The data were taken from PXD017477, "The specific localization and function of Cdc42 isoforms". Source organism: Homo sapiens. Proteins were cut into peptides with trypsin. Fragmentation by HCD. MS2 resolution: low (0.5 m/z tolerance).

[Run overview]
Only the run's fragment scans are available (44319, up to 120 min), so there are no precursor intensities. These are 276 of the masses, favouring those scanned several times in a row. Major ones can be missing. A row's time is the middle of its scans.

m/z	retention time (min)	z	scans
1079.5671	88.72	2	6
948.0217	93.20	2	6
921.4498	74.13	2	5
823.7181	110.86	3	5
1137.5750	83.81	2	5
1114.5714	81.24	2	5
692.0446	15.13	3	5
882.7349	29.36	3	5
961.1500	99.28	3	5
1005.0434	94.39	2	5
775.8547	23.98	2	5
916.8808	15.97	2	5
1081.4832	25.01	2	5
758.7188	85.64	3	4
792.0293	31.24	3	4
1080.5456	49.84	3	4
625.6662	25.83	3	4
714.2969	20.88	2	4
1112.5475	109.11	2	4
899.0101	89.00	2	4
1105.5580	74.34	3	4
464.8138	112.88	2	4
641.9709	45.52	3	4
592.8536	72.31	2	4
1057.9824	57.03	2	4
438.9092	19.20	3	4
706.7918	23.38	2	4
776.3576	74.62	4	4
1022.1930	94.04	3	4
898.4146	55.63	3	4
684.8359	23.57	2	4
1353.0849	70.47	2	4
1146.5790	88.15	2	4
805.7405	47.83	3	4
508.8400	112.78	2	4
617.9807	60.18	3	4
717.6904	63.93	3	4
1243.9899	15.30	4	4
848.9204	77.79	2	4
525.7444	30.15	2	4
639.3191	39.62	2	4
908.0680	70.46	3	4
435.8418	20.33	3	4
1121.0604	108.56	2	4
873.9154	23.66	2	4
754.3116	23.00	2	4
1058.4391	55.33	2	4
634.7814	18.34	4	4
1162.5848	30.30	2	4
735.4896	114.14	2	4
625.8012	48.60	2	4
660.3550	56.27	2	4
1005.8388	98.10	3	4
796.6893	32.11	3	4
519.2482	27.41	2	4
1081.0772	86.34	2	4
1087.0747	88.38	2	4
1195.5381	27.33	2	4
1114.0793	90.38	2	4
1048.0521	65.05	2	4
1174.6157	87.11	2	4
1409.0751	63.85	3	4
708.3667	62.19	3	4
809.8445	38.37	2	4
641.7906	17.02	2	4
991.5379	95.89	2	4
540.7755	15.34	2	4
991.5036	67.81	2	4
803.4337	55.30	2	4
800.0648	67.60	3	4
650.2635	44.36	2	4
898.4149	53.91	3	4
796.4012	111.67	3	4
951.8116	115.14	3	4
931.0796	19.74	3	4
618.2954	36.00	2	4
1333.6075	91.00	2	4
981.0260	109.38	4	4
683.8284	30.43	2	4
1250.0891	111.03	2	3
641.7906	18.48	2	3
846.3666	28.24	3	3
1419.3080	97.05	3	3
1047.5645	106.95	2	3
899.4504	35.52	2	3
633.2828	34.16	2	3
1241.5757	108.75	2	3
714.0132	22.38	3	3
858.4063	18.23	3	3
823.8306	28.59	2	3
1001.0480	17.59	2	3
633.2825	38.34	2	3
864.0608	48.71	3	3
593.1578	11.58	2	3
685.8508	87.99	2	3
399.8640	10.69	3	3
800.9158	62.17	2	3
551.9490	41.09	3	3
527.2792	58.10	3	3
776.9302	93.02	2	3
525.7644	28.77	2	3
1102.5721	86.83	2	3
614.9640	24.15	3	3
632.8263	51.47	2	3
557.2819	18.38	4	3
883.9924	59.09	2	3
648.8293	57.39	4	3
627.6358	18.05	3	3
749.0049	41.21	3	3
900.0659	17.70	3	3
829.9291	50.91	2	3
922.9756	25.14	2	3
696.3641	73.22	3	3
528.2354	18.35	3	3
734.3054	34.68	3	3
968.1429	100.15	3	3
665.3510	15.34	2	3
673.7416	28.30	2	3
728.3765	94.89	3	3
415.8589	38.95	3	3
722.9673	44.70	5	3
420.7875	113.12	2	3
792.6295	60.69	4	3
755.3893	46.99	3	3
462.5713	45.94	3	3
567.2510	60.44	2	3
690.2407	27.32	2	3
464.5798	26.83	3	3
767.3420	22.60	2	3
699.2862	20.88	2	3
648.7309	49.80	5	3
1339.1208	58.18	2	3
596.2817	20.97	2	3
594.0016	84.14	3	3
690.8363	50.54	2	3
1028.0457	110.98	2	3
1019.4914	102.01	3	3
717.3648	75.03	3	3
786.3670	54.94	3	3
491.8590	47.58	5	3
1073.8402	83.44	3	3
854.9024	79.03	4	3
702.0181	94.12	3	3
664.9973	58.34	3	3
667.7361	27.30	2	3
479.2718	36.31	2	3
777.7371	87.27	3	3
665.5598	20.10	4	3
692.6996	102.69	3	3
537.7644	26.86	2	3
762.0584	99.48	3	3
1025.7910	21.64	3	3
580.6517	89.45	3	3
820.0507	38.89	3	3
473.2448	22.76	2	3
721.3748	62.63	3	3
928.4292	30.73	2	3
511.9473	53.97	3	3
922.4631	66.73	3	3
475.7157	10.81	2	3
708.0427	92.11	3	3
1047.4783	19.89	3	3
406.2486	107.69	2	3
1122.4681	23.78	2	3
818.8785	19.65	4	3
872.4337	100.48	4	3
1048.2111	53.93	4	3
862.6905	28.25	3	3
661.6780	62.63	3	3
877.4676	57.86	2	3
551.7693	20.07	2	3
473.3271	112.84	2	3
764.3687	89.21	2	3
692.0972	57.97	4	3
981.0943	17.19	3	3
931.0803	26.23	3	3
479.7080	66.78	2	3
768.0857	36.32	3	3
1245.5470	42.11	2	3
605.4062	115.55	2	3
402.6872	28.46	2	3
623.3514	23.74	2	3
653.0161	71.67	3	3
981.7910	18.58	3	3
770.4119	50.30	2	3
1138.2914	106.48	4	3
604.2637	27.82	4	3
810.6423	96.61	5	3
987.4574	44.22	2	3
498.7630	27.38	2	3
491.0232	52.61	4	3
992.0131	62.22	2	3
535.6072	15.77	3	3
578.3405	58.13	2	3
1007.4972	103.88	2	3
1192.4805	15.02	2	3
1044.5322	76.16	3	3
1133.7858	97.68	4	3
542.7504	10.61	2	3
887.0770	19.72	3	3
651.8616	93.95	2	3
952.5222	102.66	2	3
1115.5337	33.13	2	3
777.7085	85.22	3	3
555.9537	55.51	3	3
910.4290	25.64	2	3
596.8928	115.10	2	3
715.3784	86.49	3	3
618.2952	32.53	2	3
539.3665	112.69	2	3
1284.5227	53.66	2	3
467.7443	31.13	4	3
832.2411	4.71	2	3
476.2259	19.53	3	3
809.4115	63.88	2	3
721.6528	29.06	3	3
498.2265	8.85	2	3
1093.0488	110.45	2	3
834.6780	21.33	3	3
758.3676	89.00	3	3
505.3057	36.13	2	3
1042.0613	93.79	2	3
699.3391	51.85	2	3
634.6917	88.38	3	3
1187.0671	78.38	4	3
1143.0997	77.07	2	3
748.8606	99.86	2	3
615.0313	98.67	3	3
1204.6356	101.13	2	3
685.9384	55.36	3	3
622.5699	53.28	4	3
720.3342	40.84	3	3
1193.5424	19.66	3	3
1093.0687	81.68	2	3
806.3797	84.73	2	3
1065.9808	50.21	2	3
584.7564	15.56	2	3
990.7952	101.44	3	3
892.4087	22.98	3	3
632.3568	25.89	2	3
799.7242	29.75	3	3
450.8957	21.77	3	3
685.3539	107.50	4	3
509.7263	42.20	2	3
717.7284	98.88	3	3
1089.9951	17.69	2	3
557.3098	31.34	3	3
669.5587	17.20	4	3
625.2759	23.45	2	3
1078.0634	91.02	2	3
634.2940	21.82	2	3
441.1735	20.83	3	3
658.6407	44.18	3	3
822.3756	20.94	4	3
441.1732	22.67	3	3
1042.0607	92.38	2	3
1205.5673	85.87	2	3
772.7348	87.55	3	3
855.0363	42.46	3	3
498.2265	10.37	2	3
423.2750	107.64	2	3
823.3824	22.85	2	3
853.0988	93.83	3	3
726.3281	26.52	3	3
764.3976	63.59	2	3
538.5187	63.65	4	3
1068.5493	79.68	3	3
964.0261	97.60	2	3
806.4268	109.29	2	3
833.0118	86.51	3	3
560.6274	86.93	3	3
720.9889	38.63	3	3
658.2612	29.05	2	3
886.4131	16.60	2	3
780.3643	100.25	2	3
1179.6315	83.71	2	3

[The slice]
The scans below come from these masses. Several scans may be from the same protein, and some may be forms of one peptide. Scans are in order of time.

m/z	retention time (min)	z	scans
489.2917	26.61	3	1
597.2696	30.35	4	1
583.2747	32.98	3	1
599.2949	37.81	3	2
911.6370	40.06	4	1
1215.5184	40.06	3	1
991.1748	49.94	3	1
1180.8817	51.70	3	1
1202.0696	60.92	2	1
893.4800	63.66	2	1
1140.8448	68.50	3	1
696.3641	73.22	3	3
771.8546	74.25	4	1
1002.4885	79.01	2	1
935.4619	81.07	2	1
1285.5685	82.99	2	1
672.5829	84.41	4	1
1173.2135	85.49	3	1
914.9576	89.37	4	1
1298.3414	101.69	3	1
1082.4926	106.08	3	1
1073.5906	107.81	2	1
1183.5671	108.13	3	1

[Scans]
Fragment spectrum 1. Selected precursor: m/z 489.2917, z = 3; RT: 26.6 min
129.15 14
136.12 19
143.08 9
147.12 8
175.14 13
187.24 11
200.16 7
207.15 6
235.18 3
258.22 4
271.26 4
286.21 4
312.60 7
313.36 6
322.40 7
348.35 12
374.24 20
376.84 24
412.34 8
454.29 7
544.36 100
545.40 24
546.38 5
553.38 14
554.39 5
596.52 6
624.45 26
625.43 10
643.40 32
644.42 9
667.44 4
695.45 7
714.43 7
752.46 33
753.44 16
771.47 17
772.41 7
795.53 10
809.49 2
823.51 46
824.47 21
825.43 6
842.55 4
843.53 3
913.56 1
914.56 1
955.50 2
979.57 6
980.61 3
Candidate sequences:
  TRPVVAAGAVGLAQR | very strong
Ions assigned:
129.15 14 none
136.12 19 none
143.08 9 none
147.12 8 none
175.14 13 y(1)
187.24 11 none
200.16 7 none
207.15 6 none
235.18 3 none
258.22 4 b(2)
271.26 4 none
286.21 4 y(2)-NH3
312.60 7 none
313.36 6 none
322.40 7 y(6)²⁺
348.35 12 b(7)²⁺
374.24 20 y(3)
376.84 24 b(8)²⁺
412.34 8 b(9)²⁺
454.29 7 b(4)
544.36 100 y(5)
545.40 24 y(5) 13C
546.38 5 none
553.38 14 b(5)
554.39 5 b(5) 13C
596.52 6 none
624.45 26 b(6)
625.43 10 none
643.40 32 y(6)
644.42 9 y(6) 13C
667.44 4 none
695.45 7 b(7)
714.43 7 y(7)
752.46 33 b(8)
753.44 16 b(8) 13C
771.47 17 y(8)
772.41 7 y(8) 13C
795.53 10 a(9)
809.49 2 none
823.51 46 b(9)
824.47 21 b(9) 13C
825.43 6 none
842.55 4 y(9)
843.53 3 y(9) 13C
913.56 1 y(10)
914.56 1 none
955.50 2 none
979.57 6 b(11)
980.61 3 b(11) 13C

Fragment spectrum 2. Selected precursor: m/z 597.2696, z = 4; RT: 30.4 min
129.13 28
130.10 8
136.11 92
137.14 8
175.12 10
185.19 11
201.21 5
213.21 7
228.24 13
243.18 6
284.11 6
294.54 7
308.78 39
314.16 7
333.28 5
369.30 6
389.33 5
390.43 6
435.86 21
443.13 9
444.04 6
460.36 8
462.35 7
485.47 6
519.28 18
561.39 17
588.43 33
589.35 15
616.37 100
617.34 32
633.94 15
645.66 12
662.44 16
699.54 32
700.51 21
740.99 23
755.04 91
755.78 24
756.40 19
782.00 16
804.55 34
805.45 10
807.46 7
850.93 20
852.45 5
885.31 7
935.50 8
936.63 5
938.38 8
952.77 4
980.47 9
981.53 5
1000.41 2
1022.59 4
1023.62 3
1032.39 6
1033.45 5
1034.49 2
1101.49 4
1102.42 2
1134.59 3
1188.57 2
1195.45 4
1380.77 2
Candidate sequences:
  TREEECHFYAGGQVYPGEASR | strong
Ions assigned:
129.13 28 none
130.10 8 none
136.11 92 imm Y
137.14 8 none
175.12 10 y(1)
185.19 11 none
201.21 5 none
213.21 7 none
228.24 13 none
243.18 6 none
284.11 6 none
294.54 7 none
308.78 39 y(6)²⁺
314.16 7 none
333.28 5 y(3)
369.30 6 b(3)-H2O
389.33 5 none
390.43 6 y(7)²⁺
435.86 21 none
443.13 9 b(7)²⁺
444.04 6 none
460.36 8 none
462.35 7 y(4)
485.47 6 none
519.28 18 y(5)
561.39 17 none
588.43 33 none
589.35 15 none
616.37 100 y(6)
617.34 32 y(6) 13C
633.94 15 b(10)²⁺
645.66 12 none
662.44 16 b(11)²⁺
699.54 32 none
700.51 21 none
740.99 23 none
755.04 91 b(13)²⁺
755.78 24 none
756.40 19 none
782.00 16 none
804.55 34 b(14)²⁺
805.45 10 none
807.46 7 none
850.93 20 none
852.45 5 none
885.31 7 b(7)
935.50 8 none
936.63 5 none
938.38 8 none
952.77 4 none
980.47 9 none
981.53 5 none
1000.41 2 y(18)²⁺
1022.59 4 none
1023.62 3 none
1032.39 6 b(8)
1033.45 5 none
1034.49 2 none
1101.49 4 none
1102.42 2 none
1134.59 3 none
1188.57 2 none
1195.45 4 b(9)
1380.77 2 b(12)

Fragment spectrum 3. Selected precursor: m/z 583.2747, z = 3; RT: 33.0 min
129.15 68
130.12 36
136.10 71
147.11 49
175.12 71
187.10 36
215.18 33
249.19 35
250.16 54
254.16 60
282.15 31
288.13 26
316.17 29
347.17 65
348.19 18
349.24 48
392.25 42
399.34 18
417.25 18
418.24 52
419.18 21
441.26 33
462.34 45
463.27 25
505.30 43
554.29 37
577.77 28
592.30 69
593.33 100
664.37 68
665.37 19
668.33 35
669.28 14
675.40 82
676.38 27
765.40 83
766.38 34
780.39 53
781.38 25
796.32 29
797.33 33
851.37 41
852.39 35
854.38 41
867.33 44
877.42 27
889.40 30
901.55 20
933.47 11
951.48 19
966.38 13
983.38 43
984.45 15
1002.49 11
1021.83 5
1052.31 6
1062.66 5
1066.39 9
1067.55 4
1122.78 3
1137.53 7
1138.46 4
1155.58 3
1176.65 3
Candidate sequences:
  SSEHINEGETAMLVCK | strong
Ions assigned:
129.15 68 y(1)-H2O
130.12 36 none
136.10 71 none
147.11 49 y(1)
175.12 71 b(2)
187.10 36 none
215.18 33 none
249.19 35 none
250.16 54 y(2)
254.16 60 none
282.15 31 none
288.13 26 none
316.17 29 none
347.17 65 none
348.19 18 none
349.24 48 y(3)
392.25 42 none
399.34 18 b(7)²⁺
417.25 18 none
418.24 52 none
419.18 21 none
441.26 33 b(4)
462.34 45 y(4)
463.27 25 none
505.30 43 none
554.29 37 b(5)
577.77 28 none
592.30 69 none
593.33 100 y(5)
664.37 68 y(6)
665.37 19 y(6) 13C
668.33 35 b(6)
669.28 14 b(6) 13C
675.40 82 none
676.38 27 none
765.40 83 y(7)
766.38 34 y(7) 13C
780.39 53 none
781.38 25 none
796.32 29 none
797.33 33 b(7)
851.37 41 none
852.39 35 none
854.38 41 b(8)
867.33 44 none
877.42 27 y(8)-NH3
889.40 30 none
901.55 20 none
933.47 11 y(9)-H2O
951.48 19 y(9)
966.38 13 b(9)-NH3
983.38 43 b(9)
984.45 15 b(9) 13C
1002.49 11 none
1021.83 5 none
1052.31 6 none
1062.66 5 y(10)-H2O
1066.39 9 b(10)-H2O
1067.55 4 b(10)-H2O 13C
1122.78 3 none
1137.53 7 b(11)-H2O
1138.46 4 none
1155.58 3 b(11)
1176.65 3 y(11)-H2O

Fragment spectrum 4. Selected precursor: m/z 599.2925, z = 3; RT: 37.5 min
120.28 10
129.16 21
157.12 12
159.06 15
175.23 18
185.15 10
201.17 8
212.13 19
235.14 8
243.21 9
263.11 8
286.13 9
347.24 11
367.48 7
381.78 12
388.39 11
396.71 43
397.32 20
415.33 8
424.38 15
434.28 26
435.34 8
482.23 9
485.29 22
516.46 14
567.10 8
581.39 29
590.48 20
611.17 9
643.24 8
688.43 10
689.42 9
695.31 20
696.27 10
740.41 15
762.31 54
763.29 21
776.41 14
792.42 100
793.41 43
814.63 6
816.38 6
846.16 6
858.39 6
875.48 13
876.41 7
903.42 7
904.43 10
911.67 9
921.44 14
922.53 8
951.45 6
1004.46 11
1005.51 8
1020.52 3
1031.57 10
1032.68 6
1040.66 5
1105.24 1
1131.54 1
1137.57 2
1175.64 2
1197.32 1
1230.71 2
Candidate sequences:
  FDAKGNEIEPNFSATR | very strong
Ions assigned:
120.28 10 none
129.16 21 none
157.12 12 y(1)-H2O
159.06 15 none
175.23 18 y(1)
185.15 10 none
201.17 8 none
212.13 19 none
235.14 8 a(2)
243.21 9 none
263.11 8 b(2)
286.13 9 none
347.24 11 y(3)
367.48 7 none
381.78 12 b(7)²⁺
388.39 11 none
396.71 43 y(7)²⁺
397.32 20 none
415.33 8 none
424.38 15 none
434.28 26 y(4)
435.34 8 y(4) 13C
482.23 9 none
485.29 22 none
516.46 14 none
567.10 8 none
581.39 29 y(5)
590.48 20 none
611.17 9 none
643.24 8 none
688.43 10 none
689.42 9 none
695.31 20 y(6)
696.27 10 y(6) 13C
740.41 15 none
762.31 54 b(7)
763.29 21 b(7) 13C
776.41 14 none
792.42 100 y(7)
793.41 43 y(7) 13C
814.63 6 none
816.38 6 none
846.16 6 none
858.39 6 b(8)-NH3
875.48 13 b(8)
876.41 7 b(8) 13C
903.42 7 y(8)-H2O
904.43 10 y(8)-NH3
911.67 9 none
921.44 14 y(8)
922.53 8 y(8) 13C
951.45 6 none
1004.46 11 b(9)
1005.51 8 b(9) 13C
1020.52 3 none
1031.57 10 none
1032.68 6 none
1040.66 5 none
1105.24 1 none
1131.54 1 none
1137.57 2 none
1175.64 2 none
1197.32 1 none
1230.71 2 none

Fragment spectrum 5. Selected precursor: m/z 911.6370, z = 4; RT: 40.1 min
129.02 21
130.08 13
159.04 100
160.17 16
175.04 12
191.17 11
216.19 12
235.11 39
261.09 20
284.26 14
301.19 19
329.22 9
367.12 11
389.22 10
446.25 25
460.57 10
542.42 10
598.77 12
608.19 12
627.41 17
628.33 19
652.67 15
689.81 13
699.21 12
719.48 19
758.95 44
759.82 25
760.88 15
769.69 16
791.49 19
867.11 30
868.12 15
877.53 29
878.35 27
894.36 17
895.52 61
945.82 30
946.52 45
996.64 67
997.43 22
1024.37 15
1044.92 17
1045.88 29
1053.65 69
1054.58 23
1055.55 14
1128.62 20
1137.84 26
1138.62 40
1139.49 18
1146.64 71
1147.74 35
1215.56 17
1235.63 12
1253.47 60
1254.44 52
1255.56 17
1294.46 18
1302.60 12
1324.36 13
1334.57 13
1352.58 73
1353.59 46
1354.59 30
Candidate sequences:
  HPSWEEEEDGGVWNTTGSQGSASSHNSASWGQGGK | very strong
Ions assigned:
129.02 21 none
130.08 13 none
159.04 100 imm W
160.17 16 none
175.04 12 none
191.17 11 none
216.19 12 none
235.11 39 b(2)
261.09 20 y(3)
284.26 14 none
301.19 19 none
329.22 9 none
367.12 11 none
389.22 10 y(4)
446.25 25 y(5)
460.57 10 none
542.42 10 none
598.77 12 b(10)²⁺
608.19 12 none
627.41 17 b(11)²⁺
628.33 19 none
652.67 15 none
689.81 13 none
699.21 12 none
719.48 19 y(7)
758.95 44 none
759.82 25 none
760.88 15 none
769.69 16 none
791.49 19 none
867.11 30 y(18)²⁺
868.12 15 none
877.53 29 y(9) or b(15)²⁺
878.35 27 none
894.36 17 none
895.52 61 y(19)²⁺
945.82 30 y(20)²⁺
946.52 45 none
996.64 67 y(21)²⁺
997.43 22 none
1024.37 15 b(8)
1044.92 17 none
1045.88 29 none
1053.65 69 y(22)²⁺
1054.58 23 none
1055.55 14 none
1128.62 20 y(11)
1137.84 26 none
1138.62 40 none
1139.49 18 none
1146.64 71 y(23)²⁺
1147.74 35 none
1215.56 17 y(12)
1235.63 12 none
1253.47 60 b(11)
1254.44 52 b(11) 13C
1255.56 17 none
1294.46 18 none
1302.60 12 y(13)
1324.36 13 none
1334.57 13 b(12)-H2O
1352.58 73 b(12)
1353.59 46 b(12) 13C
1354.59 30 none

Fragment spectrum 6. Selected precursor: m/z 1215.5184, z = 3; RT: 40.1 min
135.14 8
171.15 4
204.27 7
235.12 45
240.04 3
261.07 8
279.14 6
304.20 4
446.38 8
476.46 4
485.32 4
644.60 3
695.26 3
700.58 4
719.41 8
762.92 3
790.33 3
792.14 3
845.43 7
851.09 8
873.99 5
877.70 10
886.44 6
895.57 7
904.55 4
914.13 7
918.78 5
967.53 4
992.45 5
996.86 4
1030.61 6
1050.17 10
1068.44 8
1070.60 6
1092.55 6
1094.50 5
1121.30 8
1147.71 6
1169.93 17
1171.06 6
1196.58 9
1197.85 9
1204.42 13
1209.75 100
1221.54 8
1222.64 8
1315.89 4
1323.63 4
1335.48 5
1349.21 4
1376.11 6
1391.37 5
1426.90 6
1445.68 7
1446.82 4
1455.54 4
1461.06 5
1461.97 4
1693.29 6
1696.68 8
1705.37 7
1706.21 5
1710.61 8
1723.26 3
Candidate sequences:
  HPSWEEEEDGGVWNTTGSQGSASSHNSASWGQGGK as its M+1 isotope | moderate
  HPSWEEEEDGGVWNTTGSQGSASSHN[Deamidated]SASWGQGGK | very weak
Deamidation and a 13C precursor both add about 1 Da.
Ions assigned, assuming the first:
135.14 8 none
171.15 4 none
204.27 7 y(2)
235.12 45 b(2)
240.04 3 none
261.07 8 none
279.14 6 none
304.20 4 b(3)-H2O
446.38 8 y(5)
476.46 4 none
485.32 4 none
644.60 3 none
695.26 3 none
700.58 4 none
719.41 8 y(7)
762.92 3 none
790.33 3 y(8)
792.14 3 none
845.43 7 none
851.09 8 none
873.99 5 none
877.70 10 y(9) or b(15)²⁺
886.44 6 none
895.57 7 none
904.55 4 none
914.13 7 none
918.78 5 none
967.53 4 none
992.45 5 none
996.86 4 y(21)²⁺
1030.61 6 none
1050.17 10 none
1068.44 8 none
1070.60 6 none
1092.55 6 b(20)²⁺
1094.50 5 none
1121.30 8 none
1147.71 6 none
1169.93 17 y(34)³⁺
1171.06 6 none
1196.58 9 b(10)
1197.85 9 y(12)-H2O
1204.42 13 none
1209.75 100 none
1221.54 8 none
1222.64 8 none
1315.89 4 none
1323.63 4 none
1335.48 5 none
1349.21 4 none
1376.11 6 none
1391.37 5 none
1426.90 6 none
1445.68 7 none
1446.82 4 none
1455.54 4 none
1461.06 5 none
1461.97 4 none
1693.29 6 none
1696.68 8 y(33)-H2O²⁺ or y(33)-NH3²⁺
1705.37 7 y(33)²⁺
1706.21 5 none
1710.61 8 none
1723.26 3 none

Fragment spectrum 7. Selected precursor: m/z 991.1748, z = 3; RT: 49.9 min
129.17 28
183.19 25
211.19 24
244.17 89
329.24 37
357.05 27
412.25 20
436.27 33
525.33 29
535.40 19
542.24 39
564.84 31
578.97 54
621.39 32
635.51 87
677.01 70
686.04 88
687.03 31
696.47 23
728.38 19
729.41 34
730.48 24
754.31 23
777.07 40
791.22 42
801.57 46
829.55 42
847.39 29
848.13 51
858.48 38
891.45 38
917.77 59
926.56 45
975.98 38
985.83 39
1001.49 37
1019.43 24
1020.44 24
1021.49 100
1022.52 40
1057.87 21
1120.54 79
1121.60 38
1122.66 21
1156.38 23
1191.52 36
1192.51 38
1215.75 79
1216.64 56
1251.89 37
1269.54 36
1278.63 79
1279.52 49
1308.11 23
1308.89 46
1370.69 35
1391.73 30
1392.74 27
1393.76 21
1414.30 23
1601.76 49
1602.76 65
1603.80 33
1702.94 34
Candidate sequences:
  GADINAPDKHHITPLLSAVYEGHVSCVK | strong
Ions assigned:
129.17 28 b(2) or y(1)-H2O
183.19 25 none
211.19 24 none
244.17 89 b(3)
329.24 37 none
357.05 27 b(4)
412.25 20 none
436.27 33 y(4)
525.33 29 b(6)-NH3
535.40 19 y(5)
542.24 39 b(6)
564.84 31 none
578.97 54 b(11)²⁺
621.39 32 none
635.51 87 b(12)²⁺
677.01 70 none
686.04 88 b(13)²⁺
687.03 31 none
696.47 23 y(13)²⁺
728.38 19 none
729.41 34 y(7)
730.48 24 none
754.31 23 b(8)
777.07 40 none
791.22 42 b(15)²⁺
801.57 46 y(15)²⁺
829.55 42 none
847.39 29 b(16)²⁺
848.13 51 none
858.48 38 y(8)
891.45 38 b(17)²⁺
917.77 59 none
926.56 45 b(18)²⁺
975.98 38 b(19)²⁺
985.83 39 none
1001.49 37 b(10)-H2O
1019.43 24 b(10)
1020.44 24 none
1021.49 100 y(9)
1022.52 40 y(9) 13C
1057.87 21 b(20)²⁺
1120.54 79 y(10)
1121.60 38 y(10) 13C
1122.66 21 none
1156.38 23 none
1191.52 36 y(11)
1192.51 38 none
1215.75 79 y(22)²⁺
1216.64 56 none
1251.89 37 none
1269.54 36 b(12)
1278.63 79 y(12)
1279.52 49 y(12) 13C
1308.11 23 y(24)²⁺
1308.89 46 none
1370.69 35 b(13)
1391.73 30 y(13)
1392.74 27 y(13) 13C
1393.76 21 none
1414.30 23 none
1601.76 49 y(15)
1602.76 65 none
1603.80 33 none
1702.94 34 y(16)

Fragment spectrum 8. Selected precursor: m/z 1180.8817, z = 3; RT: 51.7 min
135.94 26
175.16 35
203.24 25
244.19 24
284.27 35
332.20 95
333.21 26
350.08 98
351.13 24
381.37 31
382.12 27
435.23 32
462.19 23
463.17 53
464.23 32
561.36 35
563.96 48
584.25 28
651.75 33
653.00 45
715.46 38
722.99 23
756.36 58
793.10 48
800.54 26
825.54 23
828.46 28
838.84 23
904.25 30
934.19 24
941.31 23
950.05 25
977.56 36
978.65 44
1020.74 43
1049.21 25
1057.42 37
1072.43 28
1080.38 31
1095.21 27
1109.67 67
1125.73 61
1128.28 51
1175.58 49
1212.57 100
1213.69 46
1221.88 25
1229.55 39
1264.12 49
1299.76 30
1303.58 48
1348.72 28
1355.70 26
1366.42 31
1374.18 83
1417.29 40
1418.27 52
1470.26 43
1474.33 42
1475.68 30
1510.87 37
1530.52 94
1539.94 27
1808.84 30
Candidate sequences:
  DSFIENSSSNCTSGSSKPNSPSISPSILSNTEHK as its M+2 isotope | strong
Ions assigned:
135.94 26 none
175.16 35 a(2)
203.24 25 b(2)
244.19 24 none
284.27 35 y(2)
332.20 95 none
333.21 26 none
350.08 98 b(3)
351.13 24 b(3) 13C
381.37 31 none
382.12 27 none
435.23 32 none
462.19 23 none
463.17 53 b(4)
464.23 32 none
561.36 35 none
563.96 48 none
584.25 28 none
651.75 33 none
653.00 45 none
715.46 38 y(6)
722.99 23 y(21)³⁺
756.36 58 none
793.10 48 b(7)
800.54 26 none
825.54 23 none
828.46 28 y(7)
838.84 23 none
904.25 30 y(17)²⁺
934.19 24 none
941.31 23 y(8)
950.05 25 none
977.56 36 none
978.65 44 none
1020.74 43 none
1049.21 25 none
1057.42 37 none
1072.43 28 none
1080.38 31 none
1095.21 27 none
1109.67 67 none
1125.73 61 y(10)
1128.28 51 none
1175.58 49 none
1212.57 100 y(11)
1213.69 46 y(11) 13C
1221.88 25 none
1229.55 39 y(24)²⁺
1264.12 49 none
1299.76 30 b(26)²⁺
1303.58 48 none
1348.72 28 none
1355.70 26 none
1366.42 31 none
1374.18 83 none
1417.29 40 y(28)²⁺
1418.27 52 none
1470.26 43 none
1474.33 42 y(29)²⁺
1475.68 30 none
1510.87 37 none
1530.52 94 none
1539.94 27 none
1808.84 30 none

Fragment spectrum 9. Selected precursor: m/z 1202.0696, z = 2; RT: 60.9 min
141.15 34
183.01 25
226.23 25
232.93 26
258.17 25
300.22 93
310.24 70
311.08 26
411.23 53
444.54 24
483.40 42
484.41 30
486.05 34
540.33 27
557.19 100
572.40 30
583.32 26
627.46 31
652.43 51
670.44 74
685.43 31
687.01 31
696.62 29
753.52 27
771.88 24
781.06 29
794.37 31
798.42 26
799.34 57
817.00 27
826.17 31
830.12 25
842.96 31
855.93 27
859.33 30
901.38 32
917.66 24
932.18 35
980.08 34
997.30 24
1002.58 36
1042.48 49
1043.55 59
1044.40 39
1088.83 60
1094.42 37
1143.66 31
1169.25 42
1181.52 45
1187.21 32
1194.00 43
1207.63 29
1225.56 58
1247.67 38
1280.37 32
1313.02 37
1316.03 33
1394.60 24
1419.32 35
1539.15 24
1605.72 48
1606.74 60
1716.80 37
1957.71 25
Candidate sequences:
  IWEQIQPDLHTNDECVATYK | strong
Ions assigned:
141.15 34 none
183.01 25 none
226.23 25 none
232.93 26 none
258.17 25 none
300.22 93 b(2)
310.24 70 y(2)
311.08 26 none
411.23 53 y(3)
444.54 24 none
483.40 42 none
484.41 30 none
486.05 34 none
540.33 27 b(4)-NH3
557.19 100 b(4)
572.40 30 y(10)²⁺
583.32 26 none
627.46 31 none
652.43 51 b(5)-H2O
670.44 74 b(5)
685.43 31 none
687.01 31 none
696.62 29 none
753.52 27 none
771.88 24 none
781.06 29 none
794.37 31 none
798.42 26 b(6)
799.34 57 none
817.00 27 none
826.17 31 none
830.12 25 none
842.96 31 none
855.93 27 none
859.33 30 none
901.38 32 none
917.66 24 none
932.18 35 none
980.08 34 none
997.30 24 b(17)²⁺
1002.58 36 none
1042.48 49 y(9)
1043.55 59 none
1044.40 39 none
1088.83 60 none
1094.42 37 none
1143.66 31 y(10)
1169.25 42 none
1181.52 45 none
1187.21 32 none
1194.00 43 none
1207.63 29 none
1225.56 58 none
1247.67 38 none
1280.37 32 none
1313.02 37 none
1316.03 33 none
1394.60 24 none
1419.32 35 none
1539.15 24 none
1605.72 48 y(14)
1606.74 60 none
1716.80 37 none
1957.71 25 none

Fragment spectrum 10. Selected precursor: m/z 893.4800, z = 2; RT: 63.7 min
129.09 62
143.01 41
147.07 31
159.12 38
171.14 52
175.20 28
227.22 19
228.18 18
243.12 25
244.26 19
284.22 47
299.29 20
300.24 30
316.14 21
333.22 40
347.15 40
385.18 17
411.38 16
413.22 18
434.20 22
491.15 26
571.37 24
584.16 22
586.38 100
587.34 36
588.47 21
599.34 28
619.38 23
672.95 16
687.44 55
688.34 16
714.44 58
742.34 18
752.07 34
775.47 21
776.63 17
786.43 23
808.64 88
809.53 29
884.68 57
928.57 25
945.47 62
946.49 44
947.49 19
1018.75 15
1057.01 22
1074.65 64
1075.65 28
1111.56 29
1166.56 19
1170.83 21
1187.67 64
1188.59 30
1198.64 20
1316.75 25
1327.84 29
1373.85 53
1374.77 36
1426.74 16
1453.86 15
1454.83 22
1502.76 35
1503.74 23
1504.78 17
Candidate sequences:
  GILEGELEGIRGAGTWK | very strong
Ions assigned:
129.09 62 y(1)-H2O
143.01 41 a(2)
147.07 31 y(1)
159.12 38 imm W
171.14 52 b(2)
175.20 28 none
227.22 19 none
228.18 18 none
243.12 25 none
244.26 19 none
284.22 47 b(3)
299.29 20 none
300.24 30 none
316.14 21 y(2)-NH3
333.22 40 y(2)
347.15 40 none
385.18 17 a(4)
411.38 16 none
413.22 18 b(4)
434.20 22 y(3)
491.15 26 y(4)
571.37 24 a(6)
584.16 22 none
586.38 100 none
587.34 36 none
588.47 21 none
599.34 28 b(6)
619.38 23 y(6)
672.95 16 none
687.44 55 y(13)²⁺
688.34 16 none
714.44 58 none
742.34 18 none
752.07 34 y(14)²⁺
775.47 21 y(7)
776.63 17 none
786.43 23 none
808.64 88 y(15)²⁺
809.53 29 none
884.68 57 parent-H2O²⁺
928.57 25 y(9)-NH3
945.47 62 y(9)
946.49 44 y(9) 13C
947.49 19 none
1018.75 15 none
1057.01 22 none
1074.65 64 y(10)
1075.65 28 y(10) 13C
1111.56 29 none
1166.56 19 none
1170.83 21 none
1187.67 64 y(11)
1188.59 30 y(11) 13C
1198.64 20 none
1316.75 25 y(12)
1327.84 29 none
1373.85 53 y(13)
1374.77 36 y(13) 13C
1426.74 16 none
1453.86 15 b(15)
1454.83 22 none
1502.76 35 y(14)
1503.74 23 y(14) 13C
1504.78 17 none

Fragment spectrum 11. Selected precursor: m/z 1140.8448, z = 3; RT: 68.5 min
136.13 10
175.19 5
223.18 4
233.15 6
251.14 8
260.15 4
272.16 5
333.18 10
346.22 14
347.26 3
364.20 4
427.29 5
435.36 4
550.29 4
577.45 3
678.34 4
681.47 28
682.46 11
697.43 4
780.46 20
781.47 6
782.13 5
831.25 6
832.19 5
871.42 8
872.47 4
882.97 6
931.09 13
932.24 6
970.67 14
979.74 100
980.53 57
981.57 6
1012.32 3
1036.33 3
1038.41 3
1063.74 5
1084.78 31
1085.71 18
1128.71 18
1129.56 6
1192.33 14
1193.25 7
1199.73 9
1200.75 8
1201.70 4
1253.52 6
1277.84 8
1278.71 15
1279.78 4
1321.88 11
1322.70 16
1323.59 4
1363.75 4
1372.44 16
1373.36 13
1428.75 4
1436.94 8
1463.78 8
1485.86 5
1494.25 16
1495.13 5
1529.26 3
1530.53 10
Candidate sequences:
  YSLADQTSGDQSPLPPCTPTPPCAEMREDSAR | strong
Ions assigned:
136.13 10 imm Y
175.19 5 y(1)
223.18 4 a(2)
233.15 6 b(2)-H2O
251.14 8 b(2)
260.15 4 none
272.16 5 none
333.18 10 y(3)
346.22 14 b(3)-H2O
347.26 3 none
364.20 4 b(3)
427.29 5 none
435.36 4 b(4)
550.29 4 b(5)
577.45 3 y(5)
678.34 4 b(6)
681.47 28 y(12)²⁺
682.46 11 none
697.43 4 none
780.46 20 y(14)²⁺
781.47 6 none
782.13 5 none
831.25 6 none
832.19 5 none
871.42 8 none
872.47 4 none
882.97 6 none
931.09 13 y(17)²⁺
932.24 6 none
970.67 14 y(18)-H2O²⁺
979.74 100 y(18)²⁺
980.53 57 none
981.57 6 none
1012.32 3 none
1036.33 3 y(19)²⁺
1038.41 3 b(10)
1063.74 5 none
1084.78 31 y(20)²⁺
1085.71 18 none
1128.71 18 none
1129.56 6 none
1192.33 14 y(22)²⁺
1193.25 7 none
1199.73 9 none
1200.75 8 none
1201.70 4 none
1253.52 6 b(12)
1277.84 8 none
1278.71 15 none
1279.78 4 none
1321.88 11 y(25)²⁺
1322.70 16 a(13)
1323.59 4 none
1363.75 4 none
1372.44 16 y(26)²⁺
1373.36 13 none
1428.75 4 none
1436.94 8 none
1463.78 8 b(14)
1485.86 5 none
1494.25 16 none
1495.13 5 none
1529.26 3 y(29)²⁺
1530.53 10 none

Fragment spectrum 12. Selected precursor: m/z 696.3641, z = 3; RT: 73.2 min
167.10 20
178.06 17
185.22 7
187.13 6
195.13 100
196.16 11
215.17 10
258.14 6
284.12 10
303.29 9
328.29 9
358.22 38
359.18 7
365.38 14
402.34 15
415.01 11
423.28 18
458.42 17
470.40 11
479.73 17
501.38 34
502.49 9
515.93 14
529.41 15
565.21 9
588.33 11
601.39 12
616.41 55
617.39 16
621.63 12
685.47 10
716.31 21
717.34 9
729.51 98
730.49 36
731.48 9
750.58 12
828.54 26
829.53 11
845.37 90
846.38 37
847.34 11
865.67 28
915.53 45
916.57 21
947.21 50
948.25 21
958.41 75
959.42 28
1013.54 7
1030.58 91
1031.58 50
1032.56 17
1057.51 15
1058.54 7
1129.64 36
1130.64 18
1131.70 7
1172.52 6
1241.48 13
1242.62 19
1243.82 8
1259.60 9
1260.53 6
Candidate sequences:
  GHYTEGAELVDSVLDVVRK | very strong
Ions assigned:
167.10 20 a(2)
178.06 17 none
185.22 7 none
187.13 6 none
195.13 100 b(2)
196.16 11 none
215.17 10 none
258.14 6 none
284.12 10 none
303.29 9 y(2)
328.29 9 none
358.22 38 b(3)
359.18 7 b(3) 13C
365.38 14 y(6)²⁺
402.34 15 y(3)
415.01 11 y(7)²⁺ or y(11)³⁺
423.28 18 b(8)²⁺
458.42 17 none
470.40 11 none
479.73 17 b(9)²⁺
501.38 34 y(4)
502.49 9 y(4) 13C
515.93 14 y(9)²⁺
529.41 15 b(10)²⁺
565.21 9 y(10)²⁺
588.33 11 b(5)
601.39 12 none
616.41 55 y(5)
617.39 16 y(5) 13C
621.63 12 none
685.47 10 none
716.31 21 b(7)
717.34 9 b(7) 13C
729.51 98 y(6)
730.49 36 y(6) 13C
731.48 9 none
750.58 12 y(14)²⁺
828.54 26 y(7)
829.53 11 y(7) 13C
845.37 90 b(8)
846.38 37 b(8) 13C
847.34 11 none
865.67 28 y(16)²⁺
915.53 45 y(8)
916.57 21 y(8) 13C
947.21 50 y(17)²⁺
948.25 21 none
958.41 75 b(9)
959.42 28 b(9) 13C
1013.54 7 y(9)-NH3
1030.58 91 y(9)
1031.58 50 y(9) 13C
1032.56 17 none
1057.51 15 b(10)
1058.54 7 b(10) 13C
1129.64 36 y(10)
1130.64 18 y(10) 13C
1131.70 7 none
1172.52 6 b(11)
1241.48 13 none
1242.62 19 y(11)
1243.82 8 none
1259.60 9 b(12)
1260.53 6 b(12) 13C

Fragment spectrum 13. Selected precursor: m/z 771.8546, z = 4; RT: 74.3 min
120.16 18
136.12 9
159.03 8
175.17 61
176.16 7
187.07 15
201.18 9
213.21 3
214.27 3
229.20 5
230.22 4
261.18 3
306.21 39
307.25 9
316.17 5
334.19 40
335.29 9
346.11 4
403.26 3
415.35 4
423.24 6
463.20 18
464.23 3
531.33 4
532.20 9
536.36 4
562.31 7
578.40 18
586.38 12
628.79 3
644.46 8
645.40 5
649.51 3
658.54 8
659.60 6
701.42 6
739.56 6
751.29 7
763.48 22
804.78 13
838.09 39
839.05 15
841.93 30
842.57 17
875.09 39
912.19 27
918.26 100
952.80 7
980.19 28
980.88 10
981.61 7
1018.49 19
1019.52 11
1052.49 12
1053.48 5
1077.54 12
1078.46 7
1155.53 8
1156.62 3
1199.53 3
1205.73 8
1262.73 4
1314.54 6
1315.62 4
Candidate sequences: unassigned

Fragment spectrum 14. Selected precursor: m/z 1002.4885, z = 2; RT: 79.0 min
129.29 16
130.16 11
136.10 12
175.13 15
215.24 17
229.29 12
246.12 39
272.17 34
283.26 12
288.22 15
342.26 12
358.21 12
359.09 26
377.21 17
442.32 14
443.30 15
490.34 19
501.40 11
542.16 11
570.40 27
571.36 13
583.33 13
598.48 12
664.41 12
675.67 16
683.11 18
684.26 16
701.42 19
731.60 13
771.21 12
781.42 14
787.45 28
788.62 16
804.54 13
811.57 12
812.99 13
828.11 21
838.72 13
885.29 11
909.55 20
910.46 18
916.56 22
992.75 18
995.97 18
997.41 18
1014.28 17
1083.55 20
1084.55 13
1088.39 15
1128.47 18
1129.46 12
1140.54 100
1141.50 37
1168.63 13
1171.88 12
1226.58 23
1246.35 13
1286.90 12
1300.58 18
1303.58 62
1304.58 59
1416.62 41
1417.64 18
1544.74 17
Candidate sequences:
  MNLTQLYGSNTAGYIVCR | strong
Ions assigned:
129.29 16 none
130.16 11 none
136.10 12 imm Y
175.13 15 y(1)
215.24 17 none
229.29 12 none
246.12 39 b(2)
272.17 34 none
283.26 12 none
288.22 15 none
342.26 12 none
358.21 12 none
359.09 26 b(3)
377.21 17 y(3)
442.32 14 none
443.30 15 b(4)-NH3
490.34 19 y(4)
501.40 11 none
542.16 11 none
570.40 27 none
571.36 13 none
583.33 13 none
598.48 12 none
664.41 12 none
675.67 16 none
683.11 18 none
684.26 16 none
701.42 19 b(6)
731.60 13 none
771.21 12 none
781.42 14 y(7)
787.45 28 none
788.62 16 none
804.54 13 none
811.57 12 none
812.99 13 none
828.11 21 none
838.72 13 none
885.29 11 none
909.55 20 none
910.46 18 none
916.56 22 none
992.75 18 none
995.97 18 none
997.41 18 none
1014.28 17 none
1083.55 20 y(10)
1084.55 13 y(10) 13C
1088.39 15 none
1128.47 18 none
1129.46 12 none
1140.54 100 y(11)
1141.50 37 y(11) 13C
1168.63 13 none
1171.88 12 none
1226.58 23 none
1246.35 13 none
1286.90 12 none
1300.58 18 none
1303.58 62 y(12)
1304.58 59 y(12) 13C
1416.62 41 y(13)
1417.64 18 y(13) 13C
1544.74 17 y(14)

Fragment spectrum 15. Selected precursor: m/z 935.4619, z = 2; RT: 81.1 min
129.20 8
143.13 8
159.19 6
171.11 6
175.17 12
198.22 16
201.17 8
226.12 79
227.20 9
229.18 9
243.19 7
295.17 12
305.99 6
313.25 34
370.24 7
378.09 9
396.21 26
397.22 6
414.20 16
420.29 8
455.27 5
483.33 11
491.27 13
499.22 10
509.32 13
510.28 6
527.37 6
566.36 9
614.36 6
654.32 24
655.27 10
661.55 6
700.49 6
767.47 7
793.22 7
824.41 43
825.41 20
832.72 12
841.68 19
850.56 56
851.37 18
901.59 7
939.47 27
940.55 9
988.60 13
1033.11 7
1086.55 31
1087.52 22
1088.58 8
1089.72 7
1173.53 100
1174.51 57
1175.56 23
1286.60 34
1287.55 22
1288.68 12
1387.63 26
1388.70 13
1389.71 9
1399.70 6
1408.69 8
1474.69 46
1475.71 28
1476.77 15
Candidate sequences:
  GLPQSTISFDGIYANMR | very strong
Ions assigned:
129.20 8 none
143.13 8 a(2)
159.19 6 none
171.11 6 b(2)
175.17 12 y(1)
198.22 16 none
201.17 8 none
226.12 79 none
227.20 9 none
229.18 9 none
243.19 7 none
295.17 12 none
305.99 6 none
313.25 34 none
370.24 7 none
378.09 9 b(4)-H2O
396.21 26 b(4)
397.22 6 b(4) 13C
414.20 16 none
420.29 8 y(3)
455.27 5 a(5)
483.33 11 b(5)
491.27 13 y(4)
499.22 10 none
509.32 13 none
510.28 6 none
527.37 6 none
566.36 9 b(6)-H2O
614.36 6 none
654.32 24 y(5)
655.27 10 y(5) 13C
661.55 6 none
700.49 6 none
767.47 7 none
793.22 7 none
824.41 43 y(7)
825.41 20 y(7) 13C
832.72 12 none
841.68 19 none
850.56 56 y(15)²⁺
851.37 18 none
901.59 7 none
939.47 27 y(8)
940.55 9 y(8) 13C
988.60 13 none
1033.11 7 none
1086.55 31 y(9)
1087.52 22 y(9) 13C
1088.58 8 none
1089.72 7 none
1173.53 100 y(10)
1174.51 57 y(10) 13C
1175.56 23 none
1286.60 34 y(11)
1287.55 22 y(11) 13C
1288.68 12 none
1387.63 26 y(12)
1388.70 13 y(12) 13C
1389.71 9 none
1399.70 6 none
1408.69 8 none
1474.69 46 y(13)
1475.71 28 y(13) 13C
1476.77 15 none

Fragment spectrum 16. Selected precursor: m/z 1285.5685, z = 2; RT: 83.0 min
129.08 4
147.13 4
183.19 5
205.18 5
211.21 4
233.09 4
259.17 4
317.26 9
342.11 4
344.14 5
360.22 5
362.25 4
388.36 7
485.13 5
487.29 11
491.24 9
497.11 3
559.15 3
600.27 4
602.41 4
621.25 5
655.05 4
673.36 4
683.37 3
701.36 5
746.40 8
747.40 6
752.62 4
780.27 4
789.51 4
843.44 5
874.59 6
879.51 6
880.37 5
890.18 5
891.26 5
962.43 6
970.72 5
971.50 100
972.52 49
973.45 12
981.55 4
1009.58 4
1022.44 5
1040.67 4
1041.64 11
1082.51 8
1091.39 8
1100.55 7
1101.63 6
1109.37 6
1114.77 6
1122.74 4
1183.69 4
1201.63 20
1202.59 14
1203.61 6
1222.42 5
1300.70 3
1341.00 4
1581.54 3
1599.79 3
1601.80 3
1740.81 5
Candidate sequences: none found

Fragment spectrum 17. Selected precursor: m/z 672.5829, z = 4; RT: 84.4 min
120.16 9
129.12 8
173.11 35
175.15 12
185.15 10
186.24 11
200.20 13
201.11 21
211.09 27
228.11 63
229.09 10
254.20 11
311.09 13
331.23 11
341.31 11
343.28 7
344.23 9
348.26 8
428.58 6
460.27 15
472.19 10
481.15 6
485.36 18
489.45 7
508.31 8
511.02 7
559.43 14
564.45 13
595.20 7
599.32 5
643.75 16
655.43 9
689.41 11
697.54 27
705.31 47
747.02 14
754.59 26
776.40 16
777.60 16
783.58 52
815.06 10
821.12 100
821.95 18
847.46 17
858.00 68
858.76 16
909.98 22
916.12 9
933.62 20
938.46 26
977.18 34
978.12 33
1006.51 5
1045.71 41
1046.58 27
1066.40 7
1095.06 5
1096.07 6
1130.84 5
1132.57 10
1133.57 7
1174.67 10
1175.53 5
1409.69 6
Candidate sequences:
  VQISAVHSEEDIDRCVEAFVEVGR | strong
Ions assigned:
120.16 9 imm F
129.12 8 none
173.11 35 none
175.15 12 y(1)
185.15 10 none
186.24 11 none
200.20 13 a(2)
201.11 21 none
211.09 27 b(2)-NH3
228.11 63 b(2)
229.09 10 none
254.20 11 none
311.09 13 none
331.23 11 y(3)
341.31 11 b(3)
343.28 7 none
344.23 9 none
348.26 8 none
428.58 6 none
460.27 15 y(4)
472.19 10 none
481.15 6 b(5)-H2O
485.36 18 none
489.45 7 none
508.31 8 none
511.02 7 none
559.43 14 y(5)
564.45 13 none
595.20 7 none
599.32 5 none
643.75 16 none
655.43 9 none
689.41 11 y(6)-NH3
697.54 27 y(18)³⁺
705.31 47 none
747.02 14 y(13)²⁺
754.59 26 none
776.40 16 none
777.60 16 none
783.58 52 none
815.06 10 none
821.12 100 y(22)³⁺
821.95 18 none
847.46 17 none
858.00 68 none
858.76 16 none
909.98 22 none
916.12 9 none
933.62 20 y(16)²⁺
938.46 26 none
977.18 34 y(17)²⁺
978.12 33 none
1006.51 5 none
1045.71 41 y(18)²⁺
1046.58 27 none
1066.40 7 none
1095.06 5 y(19)²⁺
1096.07 6 none
1130.84 5 y(20)²⁺
1132.57 10 none
1133.57 7 none
1174.67 10 none
1175.53 5 none
1409.69 6 none

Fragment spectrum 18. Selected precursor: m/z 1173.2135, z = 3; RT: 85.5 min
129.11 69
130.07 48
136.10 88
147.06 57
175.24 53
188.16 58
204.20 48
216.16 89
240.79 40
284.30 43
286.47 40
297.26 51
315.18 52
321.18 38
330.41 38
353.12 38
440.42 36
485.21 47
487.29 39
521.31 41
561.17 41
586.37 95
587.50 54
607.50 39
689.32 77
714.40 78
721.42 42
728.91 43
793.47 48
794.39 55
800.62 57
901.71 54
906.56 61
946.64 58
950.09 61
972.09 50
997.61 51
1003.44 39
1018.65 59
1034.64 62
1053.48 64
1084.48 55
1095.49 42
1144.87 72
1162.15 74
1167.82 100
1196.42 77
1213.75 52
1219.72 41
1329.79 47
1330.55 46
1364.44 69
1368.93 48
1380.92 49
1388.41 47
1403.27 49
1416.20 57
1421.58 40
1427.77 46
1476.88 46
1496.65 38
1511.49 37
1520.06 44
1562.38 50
Candidate sequences:
  RSTYLGDWYSVNWMEDSDVEDLTKETLHK | strong
Ions assigned:
129.11 69 a(1) or y(1)-H2O
130.07 48 none
136.10 88 imm Y
147.06 57 y(1)
175.24 53 none
188.16 58 none
204.20 48 none
216.16 89 a(2)
240.79 40 none
284.30 43 y(2)
286.47 40 none
297.26 51 none
315.18 52 none
321.18 38 none
330.41 38 none
353.12 38 none
440.42 36 none
485.21 47 none
487.29 39 none
521.31 41 none
561.17 41 none
586.37 95 none
587.50 54 none
607.50 39 none
689.32 77 none
714.40 78 none
721.42 42 none
728.91 43 none
793.47 48 b(7)
794.39 55 none
800.62 57 none
901.71 54 none
906.56 61 none
946.64 58 none
950.09 61 none
972.09 50 none
997.61 51 none
1003.44 39 none
1018.65 59 none
1034.64 62 none
1053.48 64 none
1084.48 55 y(9)
1095.49 42 y(18)²⁺
1144.87 72 none
1162.15 74 none
1167.82 100 none
1196.42 77 none
1213.75 52 y(10)
1219.72 41 none
1329.79 47 none
1330.55 46 none
1364.44 69 none
1368.93 48 none
1380.92 49 none
1388.41 47 none
1403.27 49 none
1416.20 57 none
1421.58 40 none
1427.77 46 y(12)
1476.88 46 none
1496.65 38 none
1511.49 37 none
1520.06 44 none
1562.38 50 none

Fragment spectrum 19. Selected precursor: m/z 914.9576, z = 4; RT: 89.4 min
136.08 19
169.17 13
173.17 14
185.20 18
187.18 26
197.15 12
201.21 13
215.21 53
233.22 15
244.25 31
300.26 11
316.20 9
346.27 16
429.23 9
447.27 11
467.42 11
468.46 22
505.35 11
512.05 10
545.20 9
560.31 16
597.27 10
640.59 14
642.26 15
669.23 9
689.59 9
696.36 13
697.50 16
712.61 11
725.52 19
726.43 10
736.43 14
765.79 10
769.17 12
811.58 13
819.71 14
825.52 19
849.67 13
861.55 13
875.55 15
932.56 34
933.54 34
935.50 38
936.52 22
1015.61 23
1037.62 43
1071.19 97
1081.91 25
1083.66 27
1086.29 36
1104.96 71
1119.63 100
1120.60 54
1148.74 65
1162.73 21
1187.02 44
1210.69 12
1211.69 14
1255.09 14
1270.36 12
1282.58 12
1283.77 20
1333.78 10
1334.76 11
Candidate sequences:
  VDMTTEEIDALVHREIISHNAYPSPLGYGGFPK | strong
Ions assigned:
136.08 19 imm Y
169.17 13 none
173.17 14 none
185.20 18 none
187.18 26 a(2)
197.15 12 b(2)-H2O
201.21 13 none
215.21 53 b(2)
233.22 15 none
244.25 31 y(2)
300.26 11 none
316.20 9 none
346.27 16 b(3)
429.23 9 b(4)-H2O
447.27 11 b(4)
467.42 11 none
468.46 22 y(9)²⁺
505.35 11 y(5)
512.05 10 y(10)²⁺
545.20 9 none
560.31 16 y(11)²⁺
597.27 10 none
640.59 14 none
642.26 15 none
669.23 9 none
689.59 9 none
696.36 13 none
697.50 16 none
712.61 11 none
725.52 19 y(7)
726.43 10 y(7) 13C
736.43 14 none
765.79 10 none
769.17 12 none
811.58 13 none
819.71 14 none
825.52 19 none
849.67 13 none
861.55 13 none
875.55 15 none
932.56 34 none
933.54 34 none
935.50 38 y(9)
936.52 22 y(9) 13C
1015.61 23 none
1037.62 43 y(28)³⁺
1071.19 97 none
1081.91 25 none
1083.66 27 none
1086.29 36 none
1104.96 71 y(30)³⁺
1119.63 100 y(11)
1120.60 54 y(11) 13C
1148.74 65 y(31)³⁺
1162.73 21 none
1187.02 44 y(32)³⁺
1210.69 12 none
1211.69 14 none
1255.09 14 none
1270.36 12 none
1282.58 12 y(12)
1283.77 20 none
1333.78 10 none
1334.76 11 none

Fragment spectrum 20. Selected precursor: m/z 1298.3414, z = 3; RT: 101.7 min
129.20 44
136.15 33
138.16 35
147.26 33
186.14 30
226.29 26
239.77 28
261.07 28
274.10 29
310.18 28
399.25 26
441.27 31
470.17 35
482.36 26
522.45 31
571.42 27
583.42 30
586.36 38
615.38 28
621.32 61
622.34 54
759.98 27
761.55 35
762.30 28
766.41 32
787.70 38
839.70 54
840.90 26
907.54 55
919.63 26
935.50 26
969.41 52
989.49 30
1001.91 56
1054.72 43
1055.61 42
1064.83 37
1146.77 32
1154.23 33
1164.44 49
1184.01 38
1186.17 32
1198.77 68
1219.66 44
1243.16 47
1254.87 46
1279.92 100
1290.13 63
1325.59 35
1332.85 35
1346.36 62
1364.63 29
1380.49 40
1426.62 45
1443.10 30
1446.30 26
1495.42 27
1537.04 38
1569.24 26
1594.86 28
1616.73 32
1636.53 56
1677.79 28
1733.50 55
Candidate sequences:
  VTEKYPELQNLPQ[Deamidated]ELFAVDPTTVSQGLKDEVLYK | moderate
  VTEKYPELQN[Deamidated]LPQELFAVDPTTVSQGLKDEVLYK | very weak
  VTEKYPELQ[Deamidated]NLPQELFAVDPTTVSQGLKDEVLYK | very weak
The peaks do not settle the modification site.
Ions assigned, assuming the first:
129.20 44 y(1)-H2O
136.15 33 imm Y
138.16 35 none
147.26 33 y(1)
186.14 30 none
226.29 26 none
239.77 28 none
261.07 28 none
274.10 29 none
310.18 28 y(2)
399.25 26 none
441.27 31 none
470.17 35 none
482.36 26 none
522.45 31 y(4)
571.42 27 none
583.42 30 none
586.36 38 none
615.38 28 none
621.32 61 b(5)
622.34 54 none
759.98 27 none
761.55 35 none
762.30 28 none
766.41 32 y(6)
787.70 38 none
839.70 54 y(15)²⁺
840.90 26 none
907.54 55 none
919.63 26 none
935.50 26 none
969.41 52 none
989.49 30 y(8)-H2O
1001.91 56 b(17)²⁺
1054.72 43 none
1055.61 42 none
1064.83 37 y(9)
1146.77 32 none
1154.23 33 none
1164.44 49 none
1184.01 38 none
1186.17 32 none
1198.77 68 b(21)-H2O²⁺
1219.66 44 none
1243.16 47 none
1254.87 46 none
1279.92 100 y(11)
1290.13 63 y(23)²⁺
1325.59 35 none
1332.85 35 none
1346.36 62 y(24)²⁺
1364.63 29 none
1380.49 40 none
1426.62 45 none
1443.10 30 none
1446.30 26 none
1495.42 27 none
1537.04 38 none
1569.24 26 none
1594.86 28 none
1616.73 32 none
1636.53 56 none
1677.79 28 y(15)
1733.50 55 none

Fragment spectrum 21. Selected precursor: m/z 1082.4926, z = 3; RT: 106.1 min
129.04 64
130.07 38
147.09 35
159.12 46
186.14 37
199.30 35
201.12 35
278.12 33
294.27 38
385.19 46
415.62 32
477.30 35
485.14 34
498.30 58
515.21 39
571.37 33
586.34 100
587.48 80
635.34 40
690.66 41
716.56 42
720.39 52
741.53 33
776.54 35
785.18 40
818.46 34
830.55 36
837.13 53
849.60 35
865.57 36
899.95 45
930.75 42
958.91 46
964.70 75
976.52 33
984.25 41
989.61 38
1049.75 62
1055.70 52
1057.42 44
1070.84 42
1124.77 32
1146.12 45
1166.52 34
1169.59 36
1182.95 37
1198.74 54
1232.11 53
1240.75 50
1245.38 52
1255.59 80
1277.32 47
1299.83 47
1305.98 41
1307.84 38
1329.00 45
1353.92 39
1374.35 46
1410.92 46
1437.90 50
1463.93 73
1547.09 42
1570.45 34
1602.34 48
Candidate sequences: unknown

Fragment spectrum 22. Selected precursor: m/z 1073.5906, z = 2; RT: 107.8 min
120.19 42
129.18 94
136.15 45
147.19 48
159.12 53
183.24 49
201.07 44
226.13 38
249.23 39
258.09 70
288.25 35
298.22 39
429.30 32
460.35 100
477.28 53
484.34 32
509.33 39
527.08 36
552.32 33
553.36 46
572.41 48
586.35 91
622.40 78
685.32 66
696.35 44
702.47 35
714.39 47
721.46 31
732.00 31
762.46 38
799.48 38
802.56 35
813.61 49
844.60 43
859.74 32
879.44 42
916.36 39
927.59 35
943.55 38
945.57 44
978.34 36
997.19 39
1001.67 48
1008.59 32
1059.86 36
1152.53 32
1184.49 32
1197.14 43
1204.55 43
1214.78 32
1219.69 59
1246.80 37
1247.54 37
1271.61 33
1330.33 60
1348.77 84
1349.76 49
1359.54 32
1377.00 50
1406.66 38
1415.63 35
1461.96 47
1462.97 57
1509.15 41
Candidate sequences:
  GAEADQIIEYLKQQVSLLK | very strong
Ions assigned:
120.19 42 none
129.18 94 b(2)
136.15 45 imm Y
147.19 48 y(1)
159.12 53 none
183.24 49 none
201.07 44 none
226.13 38 none
249.23 39 none
258.09 70 b(3)
288.25 35 none
298.22 39 none
429.30 32 none
460.35 100 y(4)
477.28 53 none
484.34 32 none
509.33 39 none
527.08 36 none
552.32 33 none
553.36 46 none
572.41 48 b(6)
586.35 91 none
622.40 78 none
685.32 66 b(7)
696.35 44 none
702.47 35 none
714.39 47 none
721.46 31 none
732.00 31 none
762.46 38 none
799.48 38 none
802.56 35 none
813.61 49 none
844.60 43 none
859.74 32 none
879.44 42 none
916.36 39 none
927.59 35 b(9)
943.55 38 y(8)
945.57 44 none
978.34 36 none
997.19 39 none
1001.67 48 none
1008.59 32 none
1059.86 36 none
1152.53 32 none
1184.49 32 none
1197.14 43 none
1204.55 43 none
1214.78 32 none
1219.69 59 y(10)
1246.80 37 none
1247.54 37 none
1271.61 33 none
1330.33 60 none
1348.77 84 y(11)
1349.76 49 y(11) 13C
1359.54 32 none
1377.00 50 none
1406.66 38 none
1415.63 35 none
1461.96 47 y(12)
1462.97 57 none
1509.15 41 none

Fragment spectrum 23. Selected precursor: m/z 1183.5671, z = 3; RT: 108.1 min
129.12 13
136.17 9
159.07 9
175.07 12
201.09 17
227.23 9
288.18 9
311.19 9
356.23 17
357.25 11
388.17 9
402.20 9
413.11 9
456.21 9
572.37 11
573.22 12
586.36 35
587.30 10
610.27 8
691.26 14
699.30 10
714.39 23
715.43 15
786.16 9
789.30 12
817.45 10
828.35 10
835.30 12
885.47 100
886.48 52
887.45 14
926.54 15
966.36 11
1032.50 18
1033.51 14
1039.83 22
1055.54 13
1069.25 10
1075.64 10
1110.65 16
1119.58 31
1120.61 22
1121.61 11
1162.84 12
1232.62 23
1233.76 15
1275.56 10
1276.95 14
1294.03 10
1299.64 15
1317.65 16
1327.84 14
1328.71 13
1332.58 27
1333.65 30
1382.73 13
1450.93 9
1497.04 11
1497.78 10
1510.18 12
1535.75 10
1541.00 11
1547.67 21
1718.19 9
Candidate sequences:
  YLHLLDGNENYPCLVDADGDVISFPPITNSEK | strong
Ions assigned:
129.12 13 y(1)-H2O
136.17 9 none
159.07 9 none
175.07 12 none
201.09 17 none
227.23 9 none
288.18 9 none
311.19 9 none
356.23 17 none
357.25 11 none
388.17 9 none
402.20 9 none
413.11 9 none
456.21 9 none
572.37 11 none
573.22 12 none
586.36 35 none
587.30 10 none
610.27 8 none
691.26 14 y(6)
699.30 10 none
714.39 23 none
715.43 15 none
786.16 9 none
789.30 12 none
817.45 10 none
828.35 10 none
835.30 12 none
885.47 100 y(8)
886.48 52 y(8) 13C
887.45 14 none
926.54 15 b(8)
966.36 11 b(17)²⁺
1032.50 18 y(9)
1033.51 14 y(9) 13C
1039.83 22 none
1055.54 13 b(9)
1069.25 10 none
1075.64 10 none
1110.65 16 none
1119.58 31 y(10)
1120.61 22 y(10) 13C
1121.61 11 none
1162.84 12 none
1232.62 23 y(11)
1233.76 15 y(11) 13C
1275.56 10 none
1276.95 14 none
1294.03 10 none
1299.64 15 none
1317.65 16 none
1327.84 14 none
1328.71 13 none
1332.58 27 b(11) or b(24)²⁺
1333.65 30 none
1382.73 13 none
1450.93 9 none
1497.04 11 none
1497.78 10 none
1510.18 12 none
1535.75 10 none
1541.00 11 none
1547.67 21 none
1718.19 9 none

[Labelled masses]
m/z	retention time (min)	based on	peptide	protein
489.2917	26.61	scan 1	TRPVVAAGAVGLAQR	ACADM
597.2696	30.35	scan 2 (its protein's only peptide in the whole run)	TREEECHFYAGGQVYPGEASR	PRDX4 (rests on one peptide)
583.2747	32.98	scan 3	SSEHINEGETAMLVCK	BSG
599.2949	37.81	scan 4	FDAKGNEIEPNFSATR	ARPIN
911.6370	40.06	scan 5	HPSWEEEEDGGVWNTTGSQGSASSHNSASWGQGGK	TNRC6B
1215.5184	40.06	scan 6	HPSWEEEEDGGVWNTTGSQGSASSHNSASWGQGGK as its M+1 isotope (uncertain)	TNRC6B
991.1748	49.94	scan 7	GADINAPDKHHITPLLSAVYEGHVSCVK	MTPN
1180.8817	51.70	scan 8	DSFIENSSSNCTSGSSKPNSPSISPSILSNTEHK as its M+2 isotope	ATXN2
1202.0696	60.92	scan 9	IWEQIQPDLHTNDECVATYK	AIMP1
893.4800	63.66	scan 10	GILEGELEGIRGAGTWK	GCAT
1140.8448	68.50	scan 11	YSLADQTSGDQSPLPPCTPTPPCAEMREDSAR	PTPN11
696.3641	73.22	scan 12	GHYTEGAELVDSVLDVVRK	TUBB (or a close relative)
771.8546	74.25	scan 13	unlabelled	-
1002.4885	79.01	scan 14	MNLTQLYGSNTAGYIVCR	NUP160
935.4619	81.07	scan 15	GLPQSTISFDGIYANMR	ATXN2
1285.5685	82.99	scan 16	unlabelled	-
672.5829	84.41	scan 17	VQISAVHSEEDIDRCVEAFVEVGR	GCAT
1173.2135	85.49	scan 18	RSTYLGDWYSVNWMEDSDVEDLTKETLHK	LGMN
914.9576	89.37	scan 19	VDMTTEEIDALVHREIISHNAYPSPLGYGGFPK	METAP1D
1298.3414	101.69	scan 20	VTEKYPELQNLPQ[Deamidated]ELFAVDPTTVSQGLKDEVLYK (uncertain)	DUSP12, if the peptide is right
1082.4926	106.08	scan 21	unlabelled	-
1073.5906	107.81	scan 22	GAEADQIIEYLKQQVSLLK	AIMP1
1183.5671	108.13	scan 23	YLHLLDGNENYPCLVDADGDVISFPPITNSEK	LRRC47

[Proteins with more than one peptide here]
- Scans 8 and 15: 2 peptides of Ataxin-2 (ATXN2, Q99700). These scans cover residues 251-267 and 842-875 of its 1313 residues.
- Scans 9 and 22: 2 peptides of Aminoacyl tRNA synthase complex-interacting multifunctional protein 1 (AIMP1, Q12904). These scans cover residues 15-33 and 270-289 of its 312 residues.
- Scans 10 and 17: 2 peptides of 2-amino-3-ketobutyrate coenzyme A ligase, mitochondrial (GCAT, O75600). These scans cover residues 29-45 and 390-413 of its 419 residues.